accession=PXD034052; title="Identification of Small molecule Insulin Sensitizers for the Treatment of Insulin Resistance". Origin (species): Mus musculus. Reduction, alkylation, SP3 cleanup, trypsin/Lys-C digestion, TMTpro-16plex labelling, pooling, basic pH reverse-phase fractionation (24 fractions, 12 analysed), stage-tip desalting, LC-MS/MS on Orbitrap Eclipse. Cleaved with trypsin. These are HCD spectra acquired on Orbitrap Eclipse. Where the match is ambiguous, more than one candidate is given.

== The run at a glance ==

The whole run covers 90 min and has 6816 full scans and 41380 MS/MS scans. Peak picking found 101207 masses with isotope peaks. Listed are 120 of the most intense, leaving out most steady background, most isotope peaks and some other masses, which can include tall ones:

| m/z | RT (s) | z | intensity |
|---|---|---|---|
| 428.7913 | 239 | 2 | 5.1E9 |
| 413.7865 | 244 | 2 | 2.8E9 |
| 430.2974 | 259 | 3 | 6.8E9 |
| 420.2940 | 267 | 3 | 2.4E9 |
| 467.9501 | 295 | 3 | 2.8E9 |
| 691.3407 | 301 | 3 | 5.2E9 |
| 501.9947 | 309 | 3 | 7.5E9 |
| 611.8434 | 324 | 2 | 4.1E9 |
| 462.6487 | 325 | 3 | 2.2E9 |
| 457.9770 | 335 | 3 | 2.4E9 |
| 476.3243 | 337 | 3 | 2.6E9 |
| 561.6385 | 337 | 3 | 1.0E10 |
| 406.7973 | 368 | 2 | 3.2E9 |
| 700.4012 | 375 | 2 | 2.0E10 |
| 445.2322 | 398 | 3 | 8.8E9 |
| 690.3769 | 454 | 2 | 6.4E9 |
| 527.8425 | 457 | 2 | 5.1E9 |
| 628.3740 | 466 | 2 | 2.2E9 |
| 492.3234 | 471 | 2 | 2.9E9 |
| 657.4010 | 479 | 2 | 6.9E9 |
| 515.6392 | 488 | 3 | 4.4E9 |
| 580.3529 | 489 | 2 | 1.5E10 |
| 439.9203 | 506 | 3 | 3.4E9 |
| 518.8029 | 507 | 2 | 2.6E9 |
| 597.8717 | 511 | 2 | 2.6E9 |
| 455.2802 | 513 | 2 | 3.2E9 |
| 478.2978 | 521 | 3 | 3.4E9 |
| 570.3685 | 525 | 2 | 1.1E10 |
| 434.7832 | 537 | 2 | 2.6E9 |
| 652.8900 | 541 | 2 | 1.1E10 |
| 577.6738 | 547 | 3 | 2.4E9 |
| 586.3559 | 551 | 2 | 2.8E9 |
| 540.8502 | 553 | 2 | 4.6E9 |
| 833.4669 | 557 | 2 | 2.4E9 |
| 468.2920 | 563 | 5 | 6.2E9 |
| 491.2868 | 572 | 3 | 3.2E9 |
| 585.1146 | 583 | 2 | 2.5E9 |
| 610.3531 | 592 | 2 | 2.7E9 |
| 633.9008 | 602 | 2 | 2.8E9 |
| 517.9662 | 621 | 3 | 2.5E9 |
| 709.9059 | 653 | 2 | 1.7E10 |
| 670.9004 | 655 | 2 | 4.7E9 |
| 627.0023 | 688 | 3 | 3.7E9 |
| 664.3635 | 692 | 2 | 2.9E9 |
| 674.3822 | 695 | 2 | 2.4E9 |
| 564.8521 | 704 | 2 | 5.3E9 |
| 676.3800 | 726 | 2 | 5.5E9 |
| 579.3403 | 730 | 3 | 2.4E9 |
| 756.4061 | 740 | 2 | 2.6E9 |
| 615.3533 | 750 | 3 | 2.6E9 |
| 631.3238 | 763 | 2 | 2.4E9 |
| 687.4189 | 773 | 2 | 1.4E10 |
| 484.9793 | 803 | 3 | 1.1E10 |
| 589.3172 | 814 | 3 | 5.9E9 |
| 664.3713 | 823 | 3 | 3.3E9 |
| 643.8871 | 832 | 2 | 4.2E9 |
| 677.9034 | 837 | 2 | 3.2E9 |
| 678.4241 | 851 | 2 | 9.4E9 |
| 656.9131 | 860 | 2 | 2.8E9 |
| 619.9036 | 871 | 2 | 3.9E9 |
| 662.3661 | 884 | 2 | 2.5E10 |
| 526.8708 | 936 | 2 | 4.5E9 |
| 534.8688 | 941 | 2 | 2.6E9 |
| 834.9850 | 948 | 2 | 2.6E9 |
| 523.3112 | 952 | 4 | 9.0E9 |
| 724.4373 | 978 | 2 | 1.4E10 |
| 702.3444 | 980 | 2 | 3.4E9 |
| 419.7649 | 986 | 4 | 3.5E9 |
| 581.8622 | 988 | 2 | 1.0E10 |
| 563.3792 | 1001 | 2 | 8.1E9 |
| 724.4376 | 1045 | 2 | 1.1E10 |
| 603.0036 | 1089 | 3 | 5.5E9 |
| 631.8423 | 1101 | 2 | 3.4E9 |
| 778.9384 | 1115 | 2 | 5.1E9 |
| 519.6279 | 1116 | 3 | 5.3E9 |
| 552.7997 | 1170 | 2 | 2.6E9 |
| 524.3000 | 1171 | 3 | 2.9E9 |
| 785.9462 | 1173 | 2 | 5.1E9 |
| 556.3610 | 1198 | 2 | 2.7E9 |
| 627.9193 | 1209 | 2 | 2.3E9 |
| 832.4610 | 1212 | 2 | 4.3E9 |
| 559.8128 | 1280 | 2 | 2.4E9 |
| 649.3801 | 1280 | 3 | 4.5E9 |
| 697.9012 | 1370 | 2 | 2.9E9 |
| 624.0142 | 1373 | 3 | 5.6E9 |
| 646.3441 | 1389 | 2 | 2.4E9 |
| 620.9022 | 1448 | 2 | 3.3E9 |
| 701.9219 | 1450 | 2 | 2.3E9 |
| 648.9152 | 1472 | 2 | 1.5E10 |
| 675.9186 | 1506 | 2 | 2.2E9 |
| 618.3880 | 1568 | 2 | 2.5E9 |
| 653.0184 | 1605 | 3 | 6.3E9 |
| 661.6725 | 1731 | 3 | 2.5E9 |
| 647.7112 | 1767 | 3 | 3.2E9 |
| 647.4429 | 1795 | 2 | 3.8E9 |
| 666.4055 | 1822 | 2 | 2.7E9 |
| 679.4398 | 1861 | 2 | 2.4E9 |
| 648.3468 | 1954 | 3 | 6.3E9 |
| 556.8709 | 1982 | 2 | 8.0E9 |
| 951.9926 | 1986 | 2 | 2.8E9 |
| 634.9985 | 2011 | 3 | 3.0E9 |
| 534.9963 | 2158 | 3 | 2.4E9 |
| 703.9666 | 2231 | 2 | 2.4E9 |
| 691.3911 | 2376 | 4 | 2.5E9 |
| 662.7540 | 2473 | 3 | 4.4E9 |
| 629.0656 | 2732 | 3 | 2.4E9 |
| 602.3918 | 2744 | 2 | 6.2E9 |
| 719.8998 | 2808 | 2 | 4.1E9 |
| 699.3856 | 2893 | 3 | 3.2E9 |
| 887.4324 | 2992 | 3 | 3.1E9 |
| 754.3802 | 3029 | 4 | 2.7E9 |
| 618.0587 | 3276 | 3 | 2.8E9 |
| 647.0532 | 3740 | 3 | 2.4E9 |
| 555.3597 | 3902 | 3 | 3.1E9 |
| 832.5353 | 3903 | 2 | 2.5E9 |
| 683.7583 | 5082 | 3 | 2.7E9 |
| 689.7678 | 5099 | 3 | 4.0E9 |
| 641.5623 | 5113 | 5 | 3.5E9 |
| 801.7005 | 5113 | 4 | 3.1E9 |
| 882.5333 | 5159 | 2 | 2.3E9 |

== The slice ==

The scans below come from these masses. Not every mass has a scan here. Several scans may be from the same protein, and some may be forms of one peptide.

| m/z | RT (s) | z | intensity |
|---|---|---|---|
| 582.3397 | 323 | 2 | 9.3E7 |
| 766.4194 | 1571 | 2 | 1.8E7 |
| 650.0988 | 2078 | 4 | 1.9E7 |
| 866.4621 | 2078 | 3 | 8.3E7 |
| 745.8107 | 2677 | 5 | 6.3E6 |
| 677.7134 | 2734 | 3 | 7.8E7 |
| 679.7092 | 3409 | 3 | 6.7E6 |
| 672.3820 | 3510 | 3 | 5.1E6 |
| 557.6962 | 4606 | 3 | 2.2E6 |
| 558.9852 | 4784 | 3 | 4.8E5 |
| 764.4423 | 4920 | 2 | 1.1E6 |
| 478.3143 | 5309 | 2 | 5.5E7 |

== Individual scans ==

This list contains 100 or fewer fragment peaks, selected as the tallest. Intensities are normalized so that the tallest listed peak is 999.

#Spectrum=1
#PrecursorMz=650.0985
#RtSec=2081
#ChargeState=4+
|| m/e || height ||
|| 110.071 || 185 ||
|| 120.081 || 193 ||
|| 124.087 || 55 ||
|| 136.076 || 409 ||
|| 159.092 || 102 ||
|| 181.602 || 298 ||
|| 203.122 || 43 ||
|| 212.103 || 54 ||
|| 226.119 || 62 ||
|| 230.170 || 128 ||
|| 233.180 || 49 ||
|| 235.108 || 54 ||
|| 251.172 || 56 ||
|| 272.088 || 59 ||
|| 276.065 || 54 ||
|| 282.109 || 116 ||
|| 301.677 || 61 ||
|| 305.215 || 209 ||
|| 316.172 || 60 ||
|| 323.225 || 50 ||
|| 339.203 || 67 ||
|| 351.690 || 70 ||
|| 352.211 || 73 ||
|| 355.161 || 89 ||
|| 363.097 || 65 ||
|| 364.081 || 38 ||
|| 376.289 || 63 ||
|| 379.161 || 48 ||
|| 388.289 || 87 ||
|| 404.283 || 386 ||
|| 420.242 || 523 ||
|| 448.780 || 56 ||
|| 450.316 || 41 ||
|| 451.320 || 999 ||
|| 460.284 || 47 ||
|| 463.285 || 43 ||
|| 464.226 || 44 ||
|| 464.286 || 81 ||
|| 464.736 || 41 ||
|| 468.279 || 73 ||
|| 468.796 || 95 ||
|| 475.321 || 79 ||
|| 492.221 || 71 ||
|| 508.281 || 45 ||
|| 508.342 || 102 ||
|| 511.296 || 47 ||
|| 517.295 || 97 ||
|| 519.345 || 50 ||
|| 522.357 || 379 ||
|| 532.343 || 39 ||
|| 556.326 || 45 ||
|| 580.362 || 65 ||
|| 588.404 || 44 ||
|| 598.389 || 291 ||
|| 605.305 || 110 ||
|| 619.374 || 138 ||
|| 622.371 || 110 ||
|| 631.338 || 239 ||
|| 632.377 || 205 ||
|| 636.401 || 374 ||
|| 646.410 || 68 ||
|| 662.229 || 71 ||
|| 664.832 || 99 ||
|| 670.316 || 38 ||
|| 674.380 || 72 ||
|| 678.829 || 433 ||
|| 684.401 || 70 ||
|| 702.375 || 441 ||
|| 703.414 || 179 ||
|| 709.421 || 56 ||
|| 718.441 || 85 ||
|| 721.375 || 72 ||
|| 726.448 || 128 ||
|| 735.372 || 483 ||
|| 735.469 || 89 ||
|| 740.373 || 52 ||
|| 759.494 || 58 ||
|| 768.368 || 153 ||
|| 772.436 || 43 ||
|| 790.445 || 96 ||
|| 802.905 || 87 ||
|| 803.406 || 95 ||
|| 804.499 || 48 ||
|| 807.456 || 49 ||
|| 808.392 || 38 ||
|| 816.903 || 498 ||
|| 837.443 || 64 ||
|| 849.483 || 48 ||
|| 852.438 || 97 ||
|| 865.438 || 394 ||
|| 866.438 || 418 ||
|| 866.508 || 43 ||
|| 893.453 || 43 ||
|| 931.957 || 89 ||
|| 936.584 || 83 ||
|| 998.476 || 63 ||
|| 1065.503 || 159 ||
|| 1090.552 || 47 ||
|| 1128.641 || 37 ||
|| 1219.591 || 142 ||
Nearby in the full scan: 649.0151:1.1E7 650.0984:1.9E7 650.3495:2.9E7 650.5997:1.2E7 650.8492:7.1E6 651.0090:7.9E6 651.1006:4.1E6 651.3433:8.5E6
Candidate: (tmtpro)-DPNAYPQEHLYVMVNAK(tmtpro)
Match confidence: confident, 99%
Source protein: Methylosome subunit pICln (Clns1a, Q61189)
Ion assignments: 451.32 -> y1, 522.36 -> y2, 636.40 -> y3, 735.47 -> y4, 866.51 -> y5, 1128.64 -> y7, 420.24 -> b1, 517.30 -> b2, 631.34 -> b3, 702.38 -> b4, 865.44 -> b5, 1090.55 -> b7, 1219.59 -> b8, 678.83 -> b9(2+), 735.37 -> b10(2+), 816.90 -> b11(2+), 866.44 -> b12(2+), 931.96 -> b13(2+), 619.37 -> y3-17, 718.44 -> y4-17, 849.48 -> y5-17, 670.32 -> b9-17(2+), 808.39 -> b11-17(2+), 674.38 -> a4, 837.44 -> a5, 212.10 -> int PN, 226.12 -> int PQ, 235.11 -> int AY, 355.16 -> int PQE, 492.22 -> int PQEH, 605.31 -> int PQEHL, 768.37 -> int PQEHLY, 110.07 -> H immonium, 136.08 -> Y immonium, 305.22 -> intact tag

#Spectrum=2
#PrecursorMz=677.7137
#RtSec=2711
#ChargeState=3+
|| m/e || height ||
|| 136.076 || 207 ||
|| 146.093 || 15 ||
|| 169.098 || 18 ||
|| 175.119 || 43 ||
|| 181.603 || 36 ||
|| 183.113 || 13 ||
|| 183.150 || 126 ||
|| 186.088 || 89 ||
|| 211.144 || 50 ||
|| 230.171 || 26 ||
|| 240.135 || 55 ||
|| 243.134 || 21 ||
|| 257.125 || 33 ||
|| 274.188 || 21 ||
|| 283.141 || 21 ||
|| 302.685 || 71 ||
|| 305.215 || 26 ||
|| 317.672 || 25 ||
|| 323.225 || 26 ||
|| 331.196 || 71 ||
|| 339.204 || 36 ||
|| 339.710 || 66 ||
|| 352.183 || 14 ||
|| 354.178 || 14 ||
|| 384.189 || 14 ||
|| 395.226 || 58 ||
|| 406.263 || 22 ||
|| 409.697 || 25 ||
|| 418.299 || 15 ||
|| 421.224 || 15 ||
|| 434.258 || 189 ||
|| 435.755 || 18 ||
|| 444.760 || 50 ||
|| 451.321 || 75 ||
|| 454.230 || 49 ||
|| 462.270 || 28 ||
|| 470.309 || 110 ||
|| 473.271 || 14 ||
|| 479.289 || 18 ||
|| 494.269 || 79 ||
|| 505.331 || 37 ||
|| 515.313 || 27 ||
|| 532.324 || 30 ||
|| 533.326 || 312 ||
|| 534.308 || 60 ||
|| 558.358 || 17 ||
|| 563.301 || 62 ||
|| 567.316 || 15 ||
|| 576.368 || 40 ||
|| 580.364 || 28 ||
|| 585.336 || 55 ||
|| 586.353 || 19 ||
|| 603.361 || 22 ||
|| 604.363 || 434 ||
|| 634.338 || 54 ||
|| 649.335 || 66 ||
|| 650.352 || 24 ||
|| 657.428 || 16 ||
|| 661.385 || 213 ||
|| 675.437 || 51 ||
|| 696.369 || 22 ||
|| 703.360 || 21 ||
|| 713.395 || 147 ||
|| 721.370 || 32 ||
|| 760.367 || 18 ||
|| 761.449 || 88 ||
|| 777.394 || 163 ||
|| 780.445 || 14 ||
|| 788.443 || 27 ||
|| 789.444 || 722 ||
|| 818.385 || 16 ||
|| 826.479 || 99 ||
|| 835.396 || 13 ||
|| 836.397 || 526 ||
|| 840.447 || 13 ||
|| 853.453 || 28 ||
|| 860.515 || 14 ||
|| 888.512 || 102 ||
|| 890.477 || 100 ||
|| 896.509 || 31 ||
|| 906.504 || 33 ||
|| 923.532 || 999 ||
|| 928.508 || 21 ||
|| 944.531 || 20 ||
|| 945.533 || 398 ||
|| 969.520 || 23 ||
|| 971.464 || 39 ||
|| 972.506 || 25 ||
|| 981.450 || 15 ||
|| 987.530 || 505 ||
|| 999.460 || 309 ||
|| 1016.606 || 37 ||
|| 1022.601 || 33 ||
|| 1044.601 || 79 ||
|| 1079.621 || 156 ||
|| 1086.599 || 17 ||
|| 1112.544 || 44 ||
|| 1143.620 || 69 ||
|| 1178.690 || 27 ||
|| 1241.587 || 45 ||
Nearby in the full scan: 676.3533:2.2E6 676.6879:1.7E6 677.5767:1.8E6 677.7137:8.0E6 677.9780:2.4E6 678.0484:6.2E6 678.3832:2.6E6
Candidate: (tmtpro)-EVAGQVGVPLQDLM(ox)VR
Match confidence: confident, 99%
Source protein: Aspartyl aminopeptidase (Dnpep, Q9Z2W0)
Ion assignments: 175.12 -> y1, 274.19 -> y2, 421.22 -> y3, 534.31 -> y4, 649.34 -> y5, 777.39 -> y6, 890.48 -> y7, 987.53 -> y8, 494.27 -> y8(2+), 1086.60 -> y9, 1143.62 -> y10, 434.26 -> b1, 533.33 -> b2, 604.36 -> b3, 661.39 -> b4, 789.44 -> b5, 888.51 -> b6, 945.53 -> b7, 1044.60 -> b8, 470.31 -> y4-64, 585.34 -> y5-64, 713.40 -> y6-64, 760.37 -> y6-17, 826.48 -> y7-64, 923.53 -> y8-64, 969.52 -> y8-18, 462.27 -> y8-64(2+), 1022.60 -> y9-64, 1079.62 -> y10-64, 1178.69 -> y11-64, 515.31 -> b2-18, 586.35 -> b3-18, 928.51 -> b7-17, 406.26 -> a1, 505.33 -> a2, 576.37 -> a3, 761.45 -> a5, 860.52 -> a6, 1016.61 -> a8, 183.15 -> int PL-28, 186.09 -> int GQ, 211.14 -> int PL, 257.13 -> int AGQ, 339.20 -> int PLQ, 454.23 -> int PLQD, 567.32 -> int PLQDL, 305.22 -> intact tag

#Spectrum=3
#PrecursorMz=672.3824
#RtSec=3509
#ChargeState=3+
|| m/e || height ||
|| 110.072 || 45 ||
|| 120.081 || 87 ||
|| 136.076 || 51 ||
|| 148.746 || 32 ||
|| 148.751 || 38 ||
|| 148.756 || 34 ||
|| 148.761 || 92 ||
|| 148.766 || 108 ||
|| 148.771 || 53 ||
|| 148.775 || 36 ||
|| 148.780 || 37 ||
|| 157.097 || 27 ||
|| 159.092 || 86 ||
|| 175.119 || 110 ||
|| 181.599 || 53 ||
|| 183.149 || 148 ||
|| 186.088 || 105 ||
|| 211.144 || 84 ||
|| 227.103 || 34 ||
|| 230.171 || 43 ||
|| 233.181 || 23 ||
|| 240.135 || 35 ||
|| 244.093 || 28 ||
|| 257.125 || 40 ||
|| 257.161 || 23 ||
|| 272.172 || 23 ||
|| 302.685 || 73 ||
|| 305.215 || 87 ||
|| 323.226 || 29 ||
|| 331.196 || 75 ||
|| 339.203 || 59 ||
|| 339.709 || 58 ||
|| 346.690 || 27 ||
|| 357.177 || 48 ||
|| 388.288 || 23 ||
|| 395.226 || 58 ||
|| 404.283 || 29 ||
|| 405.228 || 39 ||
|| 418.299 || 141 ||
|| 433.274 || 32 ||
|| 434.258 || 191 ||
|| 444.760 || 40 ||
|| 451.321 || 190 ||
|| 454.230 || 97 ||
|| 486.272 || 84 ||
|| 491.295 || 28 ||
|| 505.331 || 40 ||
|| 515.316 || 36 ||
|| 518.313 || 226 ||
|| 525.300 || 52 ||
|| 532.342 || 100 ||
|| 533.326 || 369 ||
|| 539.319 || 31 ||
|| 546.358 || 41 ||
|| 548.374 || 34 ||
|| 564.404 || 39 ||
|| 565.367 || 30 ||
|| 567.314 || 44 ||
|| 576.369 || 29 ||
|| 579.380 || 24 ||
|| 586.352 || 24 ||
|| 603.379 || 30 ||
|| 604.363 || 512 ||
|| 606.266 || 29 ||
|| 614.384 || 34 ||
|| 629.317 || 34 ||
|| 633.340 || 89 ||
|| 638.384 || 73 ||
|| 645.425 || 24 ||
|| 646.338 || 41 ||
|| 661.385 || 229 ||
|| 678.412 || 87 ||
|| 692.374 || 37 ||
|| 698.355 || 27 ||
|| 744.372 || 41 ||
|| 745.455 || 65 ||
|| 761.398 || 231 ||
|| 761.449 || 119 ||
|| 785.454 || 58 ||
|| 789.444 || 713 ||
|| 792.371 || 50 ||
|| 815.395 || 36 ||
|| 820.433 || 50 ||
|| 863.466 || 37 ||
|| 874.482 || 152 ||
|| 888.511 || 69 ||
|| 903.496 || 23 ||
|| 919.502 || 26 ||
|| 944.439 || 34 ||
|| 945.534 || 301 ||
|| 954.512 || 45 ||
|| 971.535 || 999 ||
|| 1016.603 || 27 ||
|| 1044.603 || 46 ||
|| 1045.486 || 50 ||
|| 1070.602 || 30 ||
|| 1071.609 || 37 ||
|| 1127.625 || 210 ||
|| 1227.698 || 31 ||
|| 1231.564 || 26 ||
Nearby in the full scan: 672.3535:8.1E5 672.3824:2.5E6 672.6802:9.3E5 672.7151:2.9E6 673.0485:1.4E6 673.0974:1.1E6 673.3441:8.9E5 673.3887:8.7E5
Compared with scan 2, this peptide measures about 15.99 Da lighter. The peaks in common include that scan's b2, b3, b4, b5, b6, b7, b8 and y1. Moved by the same mass: that scan's y3 to 405.23, y4 to 518.31, y5 to 633.34, y6 to 761.40, y7 to 874.48.
Candidate: (tmtpro)-EVAGQVGVPLQDLMVR
Match confidence: confident, 99%
Source protein: Aspartyl aminopeptidase (Dnpep, Q9Z2W0)
Ion assignments: 175.12 -> y1, 405.23 -> y3, 518.31 -> y4, 633.34 -> y5, 761.40 -> y6, 874.48 -> y7, 971.54 -> y8, 486.27 -> y8(2+), 1070.60 -> y9, 1127.63 -> y10, 434.26 -> b1, 533.33 -> b2, 604.36 -> b3, 661.39 -> b4, 789.44 -> b5, 888.51 -> b6, 945.53 -> b7, 1044.60 -> b8, 257.16 -> y2-17, 744.37 -> y6-17, 954.51 -> y8-17, 515.32 -> b2-18, 586.35 -> b3-18, 505.33 -> a2, 576.37 -> a3, 761.45 -> a5, 1016.60 -> a8, 157.10 -> int VG, 183.15 -> int PL-28, 186.09 -> int GQ, 211.14 -> int PL, 244.09 -> int QD, 257.13 -> int AGQ, 339.20 -> int PLQ, 357.18 -> int LQD, 454.23 -> int PLQD, 567.31 -> int PLQDL, 698.36 -> int PLQDLM, 305.22 -> intact tag, 1071.61 -> y9 iso1
Likely also present: (tmtpro)-GYLFWTEWGHYPR/3 at m/z 672.68, with 272.17 -> y2, 525.30 -> b2, 629.32 -> y5, 638.38 -> b3, 785.45 -> b4, 815.40 -> y6, 944.44 -> y7, 1045.49 -> y8, 1231.56 -> y9

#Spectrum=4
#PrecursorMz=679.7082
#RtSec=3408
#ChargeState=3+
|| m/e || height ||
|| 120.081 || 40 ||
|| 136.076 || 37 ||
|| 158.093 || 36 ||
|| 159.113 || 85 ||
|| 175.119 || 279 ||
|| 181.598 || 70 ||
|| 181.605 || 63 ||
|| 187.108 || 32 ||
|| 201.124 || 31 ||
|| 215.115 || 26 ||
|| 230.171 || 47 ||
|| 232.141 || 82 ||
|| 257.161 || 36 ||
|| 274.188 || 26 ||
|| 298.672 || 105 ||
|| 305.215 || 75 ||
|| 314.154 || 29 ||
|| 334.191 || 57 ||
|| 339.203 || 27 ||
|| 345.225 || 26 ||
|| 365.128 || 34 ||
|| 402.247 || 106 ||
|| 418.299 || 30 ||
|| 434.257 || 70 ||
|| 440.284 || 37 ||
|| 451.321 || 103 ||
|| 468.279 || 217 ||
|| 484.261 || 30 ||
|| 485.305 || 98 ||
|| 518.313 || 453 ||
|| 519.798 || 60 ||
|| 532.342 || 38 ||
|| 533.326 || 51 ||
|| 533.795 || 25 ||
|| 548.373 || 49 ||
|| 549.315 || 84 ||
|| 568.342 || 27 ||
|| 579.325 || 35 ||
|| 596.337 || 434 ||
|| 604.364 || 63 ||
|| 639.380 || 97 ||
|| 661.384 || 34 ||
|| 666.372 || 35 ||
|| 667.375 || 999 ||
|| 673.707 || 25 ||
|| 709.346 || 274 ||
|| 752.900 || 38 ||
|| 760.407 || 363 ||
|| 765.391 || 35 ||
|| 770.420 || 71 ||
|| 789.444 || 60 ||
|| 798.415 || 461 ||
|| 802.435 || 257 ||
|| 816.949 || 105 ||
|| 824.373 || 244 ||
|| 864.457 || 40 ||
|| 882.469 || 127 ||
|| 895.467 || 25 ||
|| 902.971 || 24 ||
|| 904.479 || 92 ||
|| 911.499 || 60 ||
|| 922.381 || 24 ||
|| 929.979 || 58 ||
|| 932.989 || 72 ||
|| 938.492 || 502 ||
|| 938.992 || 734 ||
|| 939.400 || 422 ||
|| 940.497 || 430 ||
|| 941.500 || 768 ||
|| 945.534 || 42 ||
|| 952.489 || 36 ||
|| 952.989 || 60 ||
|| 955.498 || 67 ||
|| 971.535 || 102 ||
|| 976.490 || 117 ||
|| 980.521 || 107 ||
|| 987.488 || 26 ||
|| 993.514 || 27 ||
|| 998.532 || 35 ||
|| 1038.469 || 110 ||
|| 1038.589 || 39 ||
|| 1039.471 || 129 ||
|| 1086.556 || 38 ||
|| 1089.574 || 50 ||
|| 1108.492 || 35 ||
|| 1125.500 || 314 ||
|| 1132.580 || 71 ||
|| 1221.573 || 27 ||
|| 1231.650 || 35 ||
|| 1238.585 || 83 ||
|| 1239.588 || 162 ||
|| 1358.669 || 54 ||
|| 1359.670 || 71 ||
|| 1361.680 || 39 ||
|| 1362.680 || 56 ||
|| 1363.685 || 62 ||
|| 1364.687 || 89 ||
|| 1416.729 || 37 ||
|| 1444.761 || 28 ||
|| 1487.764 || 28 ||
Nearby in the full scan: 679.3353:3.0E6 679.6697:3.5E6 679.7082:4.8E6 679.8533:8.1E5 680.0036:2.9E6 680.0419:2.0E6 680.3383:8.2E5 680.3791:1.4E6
Candidate: (tmtpro)-EVAGQVGVPLQDLMVR and a sodium ion in place of a proton (+21.982 Da), position not fixed by the fragments
Match confidence: possible, 40%
Source protein: Aspartyl aminopeptidase (Dnpep, Q9Z2W0), if the peptide is right
Ion assignments: 175.12 -> y1, 274.19 -> y2, 518.31 -> y4, 993.51 -> y8, 752.90 -> y14(2+), 802.44 -> y15(2+), 434.26 -> b1, 533.33 -> b2, 604.36 -> b3, 661.38 -> b4, 789.44 -> b5, 945.53 -> b7, 158.09 -> y1-17, 257.16 -> y2-17, 976.49 -> y8-17, 1132.58 -> y10-17, 1231.65 -> y11-17, 1416.73 -> y13-17, 1487.76 -> y14-17, 673.71 -> parent-18(3+), 305.22 -> intact tag

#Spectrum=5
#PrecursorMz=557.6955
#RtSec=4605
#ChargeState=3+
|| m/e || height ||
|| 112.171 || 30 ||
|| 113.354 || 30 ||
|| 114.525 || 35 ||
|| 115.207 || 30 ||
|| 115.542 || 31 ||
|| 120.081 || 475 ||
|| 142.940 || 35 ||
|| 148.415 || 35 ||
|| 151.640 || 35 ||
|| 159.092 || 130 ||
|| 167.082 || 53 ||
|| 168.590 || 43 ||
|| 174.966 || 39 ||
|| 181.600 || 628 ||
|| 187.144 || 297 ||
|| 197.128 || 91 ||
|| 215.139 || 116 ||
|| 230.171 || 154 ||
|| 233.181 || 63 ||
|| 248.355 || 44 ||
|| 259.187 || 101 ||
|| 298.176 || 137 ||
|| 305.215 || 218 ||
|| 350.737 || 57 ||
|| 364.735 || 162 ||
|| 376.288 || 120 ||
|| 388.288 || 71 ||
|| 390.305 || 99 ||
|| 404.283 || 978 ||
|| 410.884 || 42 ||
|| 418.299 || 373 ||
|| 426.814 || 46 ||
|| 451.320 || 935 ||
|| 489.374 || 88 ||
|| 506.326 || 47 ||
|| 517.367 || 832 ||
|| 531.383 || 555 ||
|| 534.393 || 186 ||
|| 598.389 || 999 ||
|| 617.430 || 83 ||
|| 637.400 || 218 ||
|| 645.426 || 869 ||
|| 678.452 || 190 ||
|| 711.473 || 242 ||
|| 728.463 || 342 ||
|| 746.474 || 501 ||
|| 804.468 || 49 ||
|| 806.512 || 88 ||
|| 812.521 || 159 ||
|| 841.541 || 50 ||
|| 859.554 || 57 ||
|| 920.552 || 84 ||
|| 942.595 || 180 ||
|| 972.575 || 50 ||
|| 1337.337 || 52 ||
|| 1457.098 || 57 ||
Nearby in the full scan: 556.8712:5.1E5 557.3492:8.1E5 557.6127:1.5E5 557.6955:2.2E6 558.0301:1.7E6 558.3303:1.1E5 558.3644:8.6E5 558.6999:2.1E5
Candidate: (tmtpro)-VLQTLTLFK(tmtpro)
Match confidence: confident, 99%
Source protein: Aspartyl aminopeptidase (Dnpep, Q9Z2W0)
Ion assignments: 451.32 -> y1, 598.39 -> y2, 711.47 -> y3, 812.52 -> y4, 404.28 -> b1, 517.37 -> b2, 645.43 -> b3, 746.47 -> b4, 859.55 -> b5, 728.46 -> b4-18, 841.54 -> b5-18, 942.60 -> b6-18, 376.29 -> a1, 489.37 -> a2, 617.43 -> a3, 187.14 -> int TL-28, 197.13 -> int TL-18, 215.14 -> int TL, 120.08 -> F immonium, 305.22 -> intact tag

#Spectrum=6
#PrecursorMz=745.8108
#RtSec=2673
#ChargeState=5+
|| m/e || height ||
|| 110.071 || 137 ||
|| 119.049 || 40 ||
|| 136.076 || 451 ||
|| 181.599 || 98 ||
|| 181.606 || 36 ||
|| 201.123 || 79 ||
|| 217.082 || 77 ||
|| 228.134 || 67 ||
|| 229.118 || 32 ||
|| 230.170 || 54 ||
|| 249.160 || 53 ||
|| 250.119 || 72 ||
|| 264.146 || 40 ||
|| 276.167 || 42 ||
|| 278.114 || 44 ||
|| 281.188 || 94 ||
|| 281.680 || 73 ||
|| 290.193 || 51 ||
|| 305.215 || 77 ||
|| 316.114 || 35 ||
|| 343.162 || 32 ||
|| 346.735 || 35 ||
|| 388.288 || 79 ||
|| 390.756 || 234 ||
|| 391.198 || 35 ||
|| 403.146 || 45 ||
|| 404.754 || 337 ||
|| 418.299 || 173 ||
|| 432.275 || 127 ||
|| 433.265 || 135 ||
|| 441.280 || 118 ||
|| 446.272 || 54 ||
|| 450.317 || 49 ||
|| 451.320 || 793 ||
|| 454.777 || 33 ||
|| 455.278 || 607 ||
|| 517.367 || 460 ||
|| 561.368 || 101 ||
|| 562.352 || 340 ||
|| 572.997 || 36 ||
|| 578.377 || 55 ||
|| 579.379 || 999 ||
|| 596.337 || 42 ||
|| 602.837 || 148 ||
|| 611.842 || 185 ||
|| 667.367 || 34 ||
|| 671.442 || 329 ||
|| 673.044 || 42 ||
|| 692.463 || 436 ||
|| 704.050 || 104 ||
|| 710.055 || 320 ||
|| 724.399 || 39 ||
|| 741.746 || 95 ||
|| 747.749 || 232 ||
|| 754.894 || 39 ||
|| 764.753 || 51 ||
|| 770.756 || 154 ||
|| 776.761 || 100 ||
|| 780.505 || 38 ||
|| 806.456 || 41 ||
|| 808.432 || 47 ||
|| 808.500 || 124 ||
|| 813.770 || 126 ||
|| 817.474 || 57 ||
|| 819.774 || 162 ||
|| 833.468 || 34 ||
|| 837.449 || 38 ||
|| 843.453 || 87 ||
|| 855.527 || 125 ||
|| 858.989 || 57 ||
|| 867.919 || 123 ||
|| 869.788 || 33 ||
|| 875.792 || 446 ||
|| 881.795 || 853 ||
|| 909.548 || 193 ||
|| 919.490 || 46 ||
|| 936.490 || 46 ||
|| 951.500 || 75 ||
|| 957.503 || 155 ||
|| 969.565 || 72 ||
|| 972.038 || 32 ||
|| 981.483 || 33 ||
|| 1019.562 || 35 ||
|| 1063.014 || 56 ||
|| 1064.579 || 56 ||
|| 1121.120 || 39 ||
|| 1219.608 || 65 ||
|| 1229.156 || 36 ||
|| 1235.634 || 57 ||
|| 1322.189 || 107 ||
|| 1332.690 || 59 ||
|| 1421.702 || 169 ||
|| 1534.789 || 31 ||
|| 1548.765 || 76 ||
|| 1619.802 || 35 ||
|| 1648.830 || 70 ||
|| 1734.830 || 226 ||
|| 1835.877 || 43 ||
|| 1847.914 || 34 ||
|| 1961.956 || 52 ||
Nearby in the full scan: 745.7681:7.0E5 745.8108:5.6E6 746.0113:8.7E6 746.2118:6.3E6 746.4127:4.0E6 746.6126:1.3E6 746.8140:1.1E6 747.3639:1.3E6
Candidate: (tmtpro)-LVPGHTPSEPQLRPEGQLSEADLNYLQK(tmtpro)
Match confidence: confident, 99%
Source protein: Hyaluronidase-2 (Hyal2, O35632)
Ion assignments: 451.32 -> y1, 579.38 -> y2, 290.19 -> y2(2+), 692.46 -> y3, 346.74 -> y3(2+), 855.53 -> y4, 969.57 -> y5, 418.30 -> b1, 517.37 -> b2, 671.44 -> b4, 808.50 -> b5, 404.75 -> b5(2+), 909.55 -> b6, 455.28 -> b6(2+), 611.84 -> b9(2+), 724.40 -> b11(2+), 858.99 -> b13(2+), 573.00 -> b13(3+), 972.04 -> b15(2+), 667.37 -> b16(3+), 1064.58 -> b17(2+), 710.06 -> b17(3+), 1121.12 -> b18(2+), 747.75 -> b18(3+), 776.76 -> b19(3+), 1229.16 -> b20(2+), 819.77 -> b20(3+), 843.45 -> b21(3+), 1322.19 -> b22(2+), 881.80 -> b22(3+), 919.49 -> b23(3+), 957.50 -> b24(3+), 561.37 -> y2-18, 562.35 -> y2-17, 281.68 -> y2-17(2+), 446.27 -> b6-18(2+), 602.84 -> b9-18(2+), 780.51 -> a5, 201.12 -> int LS, 217.08 -> int SE, 228.13 -> int LN, 229.12 -> int DL, 250.12 -> int NY-28, 278.11 -> int NY, 316.11 -> int EAD, 343.16 -> int DLN, 391.20 -> int LNY, 403.15 -> int SEAD, 110.07 -> H immonium, 136.08 -> Y immonium, 305.22 -> intact tag

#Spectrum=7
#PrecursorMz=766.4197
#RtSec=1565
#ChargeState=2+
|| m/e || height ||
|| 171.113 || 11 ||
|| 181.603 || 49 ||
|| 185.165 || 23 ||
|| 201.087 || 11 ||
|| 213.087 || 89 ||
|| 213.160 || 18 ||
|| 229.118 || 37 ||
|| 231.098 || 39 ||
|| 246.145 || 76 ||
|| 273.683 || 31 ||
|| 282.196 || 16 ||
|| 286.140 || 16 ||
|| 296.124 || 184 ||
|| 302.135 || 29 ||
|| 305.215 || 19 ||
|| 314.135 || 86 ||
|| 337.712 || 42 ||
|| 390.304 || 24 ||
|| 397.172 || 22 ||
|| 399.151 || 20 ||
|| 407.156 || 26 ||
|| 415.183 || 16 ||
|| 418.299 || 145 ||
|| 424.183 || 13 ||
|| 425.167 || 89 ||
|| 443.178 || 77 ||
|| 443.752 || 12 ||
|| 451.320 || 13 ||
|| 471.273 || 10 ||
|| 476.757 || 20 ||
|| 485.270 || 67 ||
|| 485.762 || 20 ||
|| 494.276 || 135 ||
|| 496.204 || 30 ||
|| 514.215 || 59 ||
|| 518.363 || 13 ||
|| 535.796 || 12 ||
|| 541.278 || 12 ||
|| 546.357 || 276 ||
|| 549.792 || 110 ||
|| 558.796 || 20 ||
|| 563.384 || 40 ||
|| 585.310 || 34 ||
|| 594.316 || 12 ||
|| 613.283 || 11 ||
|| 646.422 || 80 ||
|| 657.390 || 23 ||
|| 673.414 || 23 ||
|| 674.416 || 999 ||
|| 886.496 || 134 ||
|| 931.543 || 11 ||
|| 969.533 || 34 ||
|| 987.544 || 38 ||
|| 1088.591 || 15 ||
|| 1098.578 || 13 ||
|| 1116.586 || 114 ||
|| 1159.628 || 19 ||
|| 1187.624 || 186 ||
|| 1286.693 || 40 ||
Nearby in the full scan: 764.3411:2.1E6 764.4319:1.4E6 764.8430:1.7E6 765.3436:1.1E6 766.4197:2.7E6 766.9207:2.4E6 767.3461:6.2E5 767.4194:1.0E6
Candidate: (tmtpro)-LQQPDTEAVLN
Match confidence: confident, 99%
Source protein: Methylosome subunit pICln (Clns1a, Q61189)
Ion assignments: 246.15 -> y2, 418.30 -> b1, 546.36 -> b2, 674.42 -> b3, 886.50 -> b5, 987.54 -> b6, 1116.59 -> b7, 1187.62 -> b8, 1286.69 -> b9, 229.12 -> y2-17, 657.39 -> b3-17, 969.53 -> b6-18, 1098.58 -> b7-18, 390.30 -> a1, 518.36 -> a2, 646.42 -> a3, 1088.59 -> a7, 1159.63 -> a8, 171.11 -> int AV, 185.17 -> int VL-28, 201.09 -> int EA, 213.09 -> int PD, 213.16 -> int VL, 231.10 -> int TE, 296.12 -> int PDT-18, 302.14 -> int TEA, 314.14 -> int PDT, 443.18 -> int PDTE, 514.22 -> int PDTEA, 613.28 -> int PDTEAV, 305.22 -> intact tag

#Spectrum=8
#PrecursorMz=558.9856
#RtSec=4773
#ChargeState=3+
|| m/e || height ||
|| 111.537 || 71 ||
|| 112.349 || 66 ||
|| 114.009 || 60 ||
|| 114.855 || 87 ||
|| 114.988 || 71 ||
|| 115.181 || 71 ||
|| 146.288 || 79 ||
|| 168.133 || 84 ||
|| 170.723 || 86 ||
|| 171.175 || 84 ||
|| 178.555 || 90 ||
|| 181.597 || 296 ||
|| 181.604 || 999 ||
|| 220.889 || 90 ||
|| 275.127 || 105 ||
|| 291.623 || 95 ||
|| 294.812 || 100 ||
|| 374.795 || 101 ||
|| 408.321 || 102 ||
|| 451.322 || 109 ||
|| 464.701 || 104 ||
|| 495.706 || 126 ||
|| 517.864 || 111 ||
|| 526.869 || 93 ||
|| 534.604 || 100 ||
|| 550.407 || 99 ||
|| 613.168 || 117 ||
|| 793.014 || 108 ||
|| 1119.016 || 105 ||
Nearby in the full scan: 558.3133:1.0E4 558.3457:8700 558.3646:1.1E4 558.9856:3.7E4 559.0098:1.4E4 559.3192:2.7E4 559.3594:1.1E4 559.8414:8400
Candidate: unknown

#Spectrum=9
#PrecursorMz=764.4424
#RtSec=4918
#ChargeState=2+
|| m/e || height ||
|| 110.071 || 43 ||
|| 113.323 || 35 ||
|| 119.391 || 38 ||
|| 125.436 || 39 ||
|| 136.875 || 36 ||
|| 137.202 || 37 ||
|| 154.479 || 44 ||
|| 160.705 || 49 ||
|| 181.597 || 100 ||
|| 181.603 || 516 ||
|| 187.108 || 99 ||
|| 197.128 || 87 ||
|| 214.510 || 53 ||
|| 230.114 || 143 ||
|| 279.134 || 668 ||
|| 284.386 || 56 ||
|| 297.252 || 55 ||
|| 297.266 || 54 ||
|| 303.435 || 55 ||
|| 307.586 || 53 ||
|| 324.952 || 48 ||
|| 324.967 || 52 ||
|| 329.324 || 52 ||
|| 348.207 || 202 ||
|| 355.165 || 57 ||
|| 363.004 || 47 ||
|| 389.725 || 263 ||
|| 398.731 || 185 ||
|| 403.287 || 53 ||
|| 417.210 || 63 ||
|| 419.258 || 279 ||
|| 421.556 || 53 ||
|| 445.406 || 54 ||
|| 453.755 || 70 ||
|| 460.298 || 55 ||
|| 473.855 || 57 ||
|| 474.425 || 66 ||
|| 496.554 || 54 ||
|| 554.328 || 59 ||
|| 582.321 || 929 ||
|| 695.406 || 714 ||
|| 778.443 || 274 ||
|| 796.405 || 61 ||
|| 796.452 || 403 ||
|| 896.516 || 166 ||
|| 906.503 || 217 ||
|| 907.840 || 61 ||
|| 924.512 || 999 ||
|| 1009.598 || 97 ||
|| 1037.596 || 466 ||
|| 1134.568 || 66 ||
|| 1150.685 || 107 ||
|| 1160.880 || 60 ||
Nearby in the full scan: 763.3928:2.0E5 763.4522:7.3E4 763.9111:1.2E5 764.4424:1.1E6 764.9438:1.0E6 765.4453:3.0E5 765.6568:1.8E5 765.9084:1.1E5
Candidate: (tmtpro)-NYLTQLLVPY
Match confidence: confident, 99%
Source protein: Hyaluronidase-2 (Hyal2, O35632)
Ion assignments: 279.13 -> y2, 419.26 -> b1, 582.32 -> b2, 695.41 -> b3, 796.45 -> b4, 924.51 -> b5, 1037.60 -> b6, 1150.69 -> b7, 778.44 -> b4-18, 906.50 -> b5-18, 554.33 -> a2, 896.52 -> a5, 1009.60 -> a6, 197.13 -> int VP, 230.11 -> int TQ

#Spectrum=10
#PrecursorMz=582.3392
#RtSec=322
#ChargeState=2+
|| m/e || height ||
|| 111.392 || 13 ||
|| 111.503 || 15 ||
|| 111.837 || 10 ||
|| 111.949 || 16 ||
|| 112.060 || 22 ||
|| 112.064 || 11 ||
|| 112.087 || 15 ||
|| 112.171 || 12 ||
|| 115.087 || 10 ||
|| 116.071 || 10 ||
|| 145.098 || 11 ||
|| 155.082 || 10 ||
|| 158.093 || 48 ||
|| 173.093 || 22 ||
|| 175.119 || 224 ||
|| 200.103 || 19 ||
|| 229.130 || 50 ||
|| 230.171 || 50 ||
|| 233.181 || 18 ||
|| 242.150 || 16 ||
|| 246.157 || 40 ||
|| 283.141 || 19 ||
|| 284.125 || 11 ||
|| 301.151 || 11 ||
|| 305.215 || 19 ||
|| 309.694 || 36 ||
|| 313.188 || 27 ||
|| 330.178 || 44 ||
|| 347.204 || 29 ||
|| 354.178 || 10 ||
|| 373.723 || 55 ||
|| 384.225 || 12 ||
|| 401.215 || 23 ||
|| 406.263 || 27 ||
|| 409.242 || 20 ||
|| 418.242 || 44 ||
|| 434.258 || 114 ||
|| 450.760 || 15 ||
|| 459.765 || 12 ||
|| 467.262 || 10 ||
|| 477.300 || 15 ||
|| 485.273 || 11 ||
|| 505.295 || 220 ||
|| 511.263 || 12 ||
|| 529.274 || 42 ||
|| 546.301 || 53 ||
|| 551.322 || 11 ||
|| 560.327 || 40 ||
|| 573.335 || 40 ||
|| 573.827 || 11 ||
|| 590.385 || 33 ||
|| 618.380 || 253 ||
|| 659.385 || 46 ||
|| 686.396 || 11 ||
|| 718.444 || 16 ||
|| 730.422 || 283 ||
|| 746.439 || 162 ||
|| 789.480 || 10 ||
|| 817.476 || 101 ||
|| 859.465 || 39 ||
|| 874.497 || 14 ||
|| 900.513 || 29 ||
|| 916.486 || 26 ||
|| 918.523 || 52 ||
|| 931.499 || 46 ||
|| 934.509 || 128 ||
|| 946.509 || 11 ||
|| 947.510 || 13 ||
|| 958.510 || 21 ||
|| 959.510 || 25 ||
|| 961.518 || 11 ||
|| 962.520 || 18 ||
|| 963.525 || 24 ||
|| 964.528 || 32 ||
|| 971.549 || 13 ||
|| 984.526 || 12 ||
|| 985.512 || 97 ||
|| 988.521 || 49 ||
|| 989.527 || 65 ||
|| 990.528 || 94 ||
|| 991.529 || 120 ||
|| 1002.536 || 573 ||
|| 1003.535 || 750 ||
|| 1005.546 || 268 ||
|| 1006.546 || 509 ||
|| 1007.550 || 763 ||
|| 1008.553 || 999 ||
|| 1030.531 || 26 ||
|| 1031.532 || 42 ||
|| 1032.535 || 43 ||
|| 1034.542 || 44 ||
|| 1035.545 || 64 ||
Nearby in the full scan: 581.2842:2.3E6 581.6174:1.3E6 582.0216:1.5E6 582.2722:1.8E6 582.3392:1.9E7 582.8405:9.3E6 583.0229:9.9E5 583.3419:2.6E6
Candidate: (tmtpro)-EAIQATAR
Match confidence: confident, 99%
Source protein: Aspartyl aminopeptidase (Dnpep, Q9Z2W0)
Ion assignments: 175.12 -> y1, 246.16 -> y2, 347.20 -> y3, 418.24 -> y4, 546.30 -> y5, 659.39 -> y6, 730.42 -> y7, 434.26 -> b1, 505.30 -> b2, 618.38 -> b3, 746.44 -> b4, 817.48 -> b5, 918.52 -> b6, 158.09 -> y1-17, 229.13 -> y2-17, 330.18 -> y3-17, 401.22 -> y4-17, 529.27 -> y5-17, 900.51 -> b6-18, 971.55 -> b7-18, 406.26 -> a1, 477.30 -> a2, 590.39 -> a3, 718.44 -> a4, 789.48 -> a5, 573.34 -> parent-18(2+), 573.83 -> parent-17(2+), 283.14 -> int QAT-18, 301.15 -> int QAT, 313.19 -> int AIQ, 384.23 -> int AIQA, 112.09 -> R-17 immonium, 305.22 -> intact tag

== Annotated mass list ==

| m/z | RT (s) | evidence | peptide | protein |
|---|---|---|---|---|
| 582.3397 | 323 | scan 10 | (tmtpro)-EAIQATAR | Dnpep |
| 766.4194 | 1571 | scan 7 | (tmtpro)-LQQPDTEAVLN | Clns1a |
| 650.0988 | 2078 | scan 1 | (tmtpro)-DPNAYPQEHLYVMVNAK(tmtpro) | Clns1a |
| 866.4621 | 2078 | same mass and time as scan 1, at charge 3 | (tmtpro)-DPNAYPQEHLYVMVNAK(tmtpro) | Clns1a |
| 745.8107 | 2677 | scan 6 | (tmtpro)-LVPGHTPSEPQLRPEGQLSEADLNYLQK(tmtpro) | Hyal2 |
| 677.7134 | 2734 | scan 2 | (tmtpro)-EVAGQVGVPLQDLM(ox)VR | Dnpep |
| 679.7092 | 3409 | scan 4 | (tmtpro)-EVAGQVGVPLQDLMVR + a sodium ion in place of a proton (+21.982 Da) (site open) (only a guess) | Dnpep, if the peptide is right |
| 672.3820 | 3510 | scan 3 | (tmtpro)-EVAGQVGVPLQDLMVR | Dnpep |
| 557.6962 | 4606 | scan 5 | (tmtpro)-VLQTLTLFK(tmtpro) | Dnpep |
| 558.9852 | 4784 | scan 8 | unlabelled | - |
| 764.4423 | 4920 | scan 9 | (tmtpro)-NYLTQLLVPY | Hyal2 |
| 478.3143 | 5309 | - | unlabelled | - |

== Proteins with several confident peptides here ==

- Scans 1 and 7: 2 peptides of Methylosome subunit pICln (Clns1a, Q61189). These scans cover residues 18-28 and 69-85 of its 236 residues.
- Scans 2, 3, 5 and 10: 3 peptides of Aspartyl aminopeptidase (Dnpep, Q9Z2W0). These scans cover residues 10-17, 391-406 and 449-457 of its 473 residues. Scan 4 may belong here too.
- Scans 6 and 9: 2 peptides of Hyaluronidase-2 (Hyal2, O35632). These scans cover residues 345-354 and 396-423 of its 473 residues.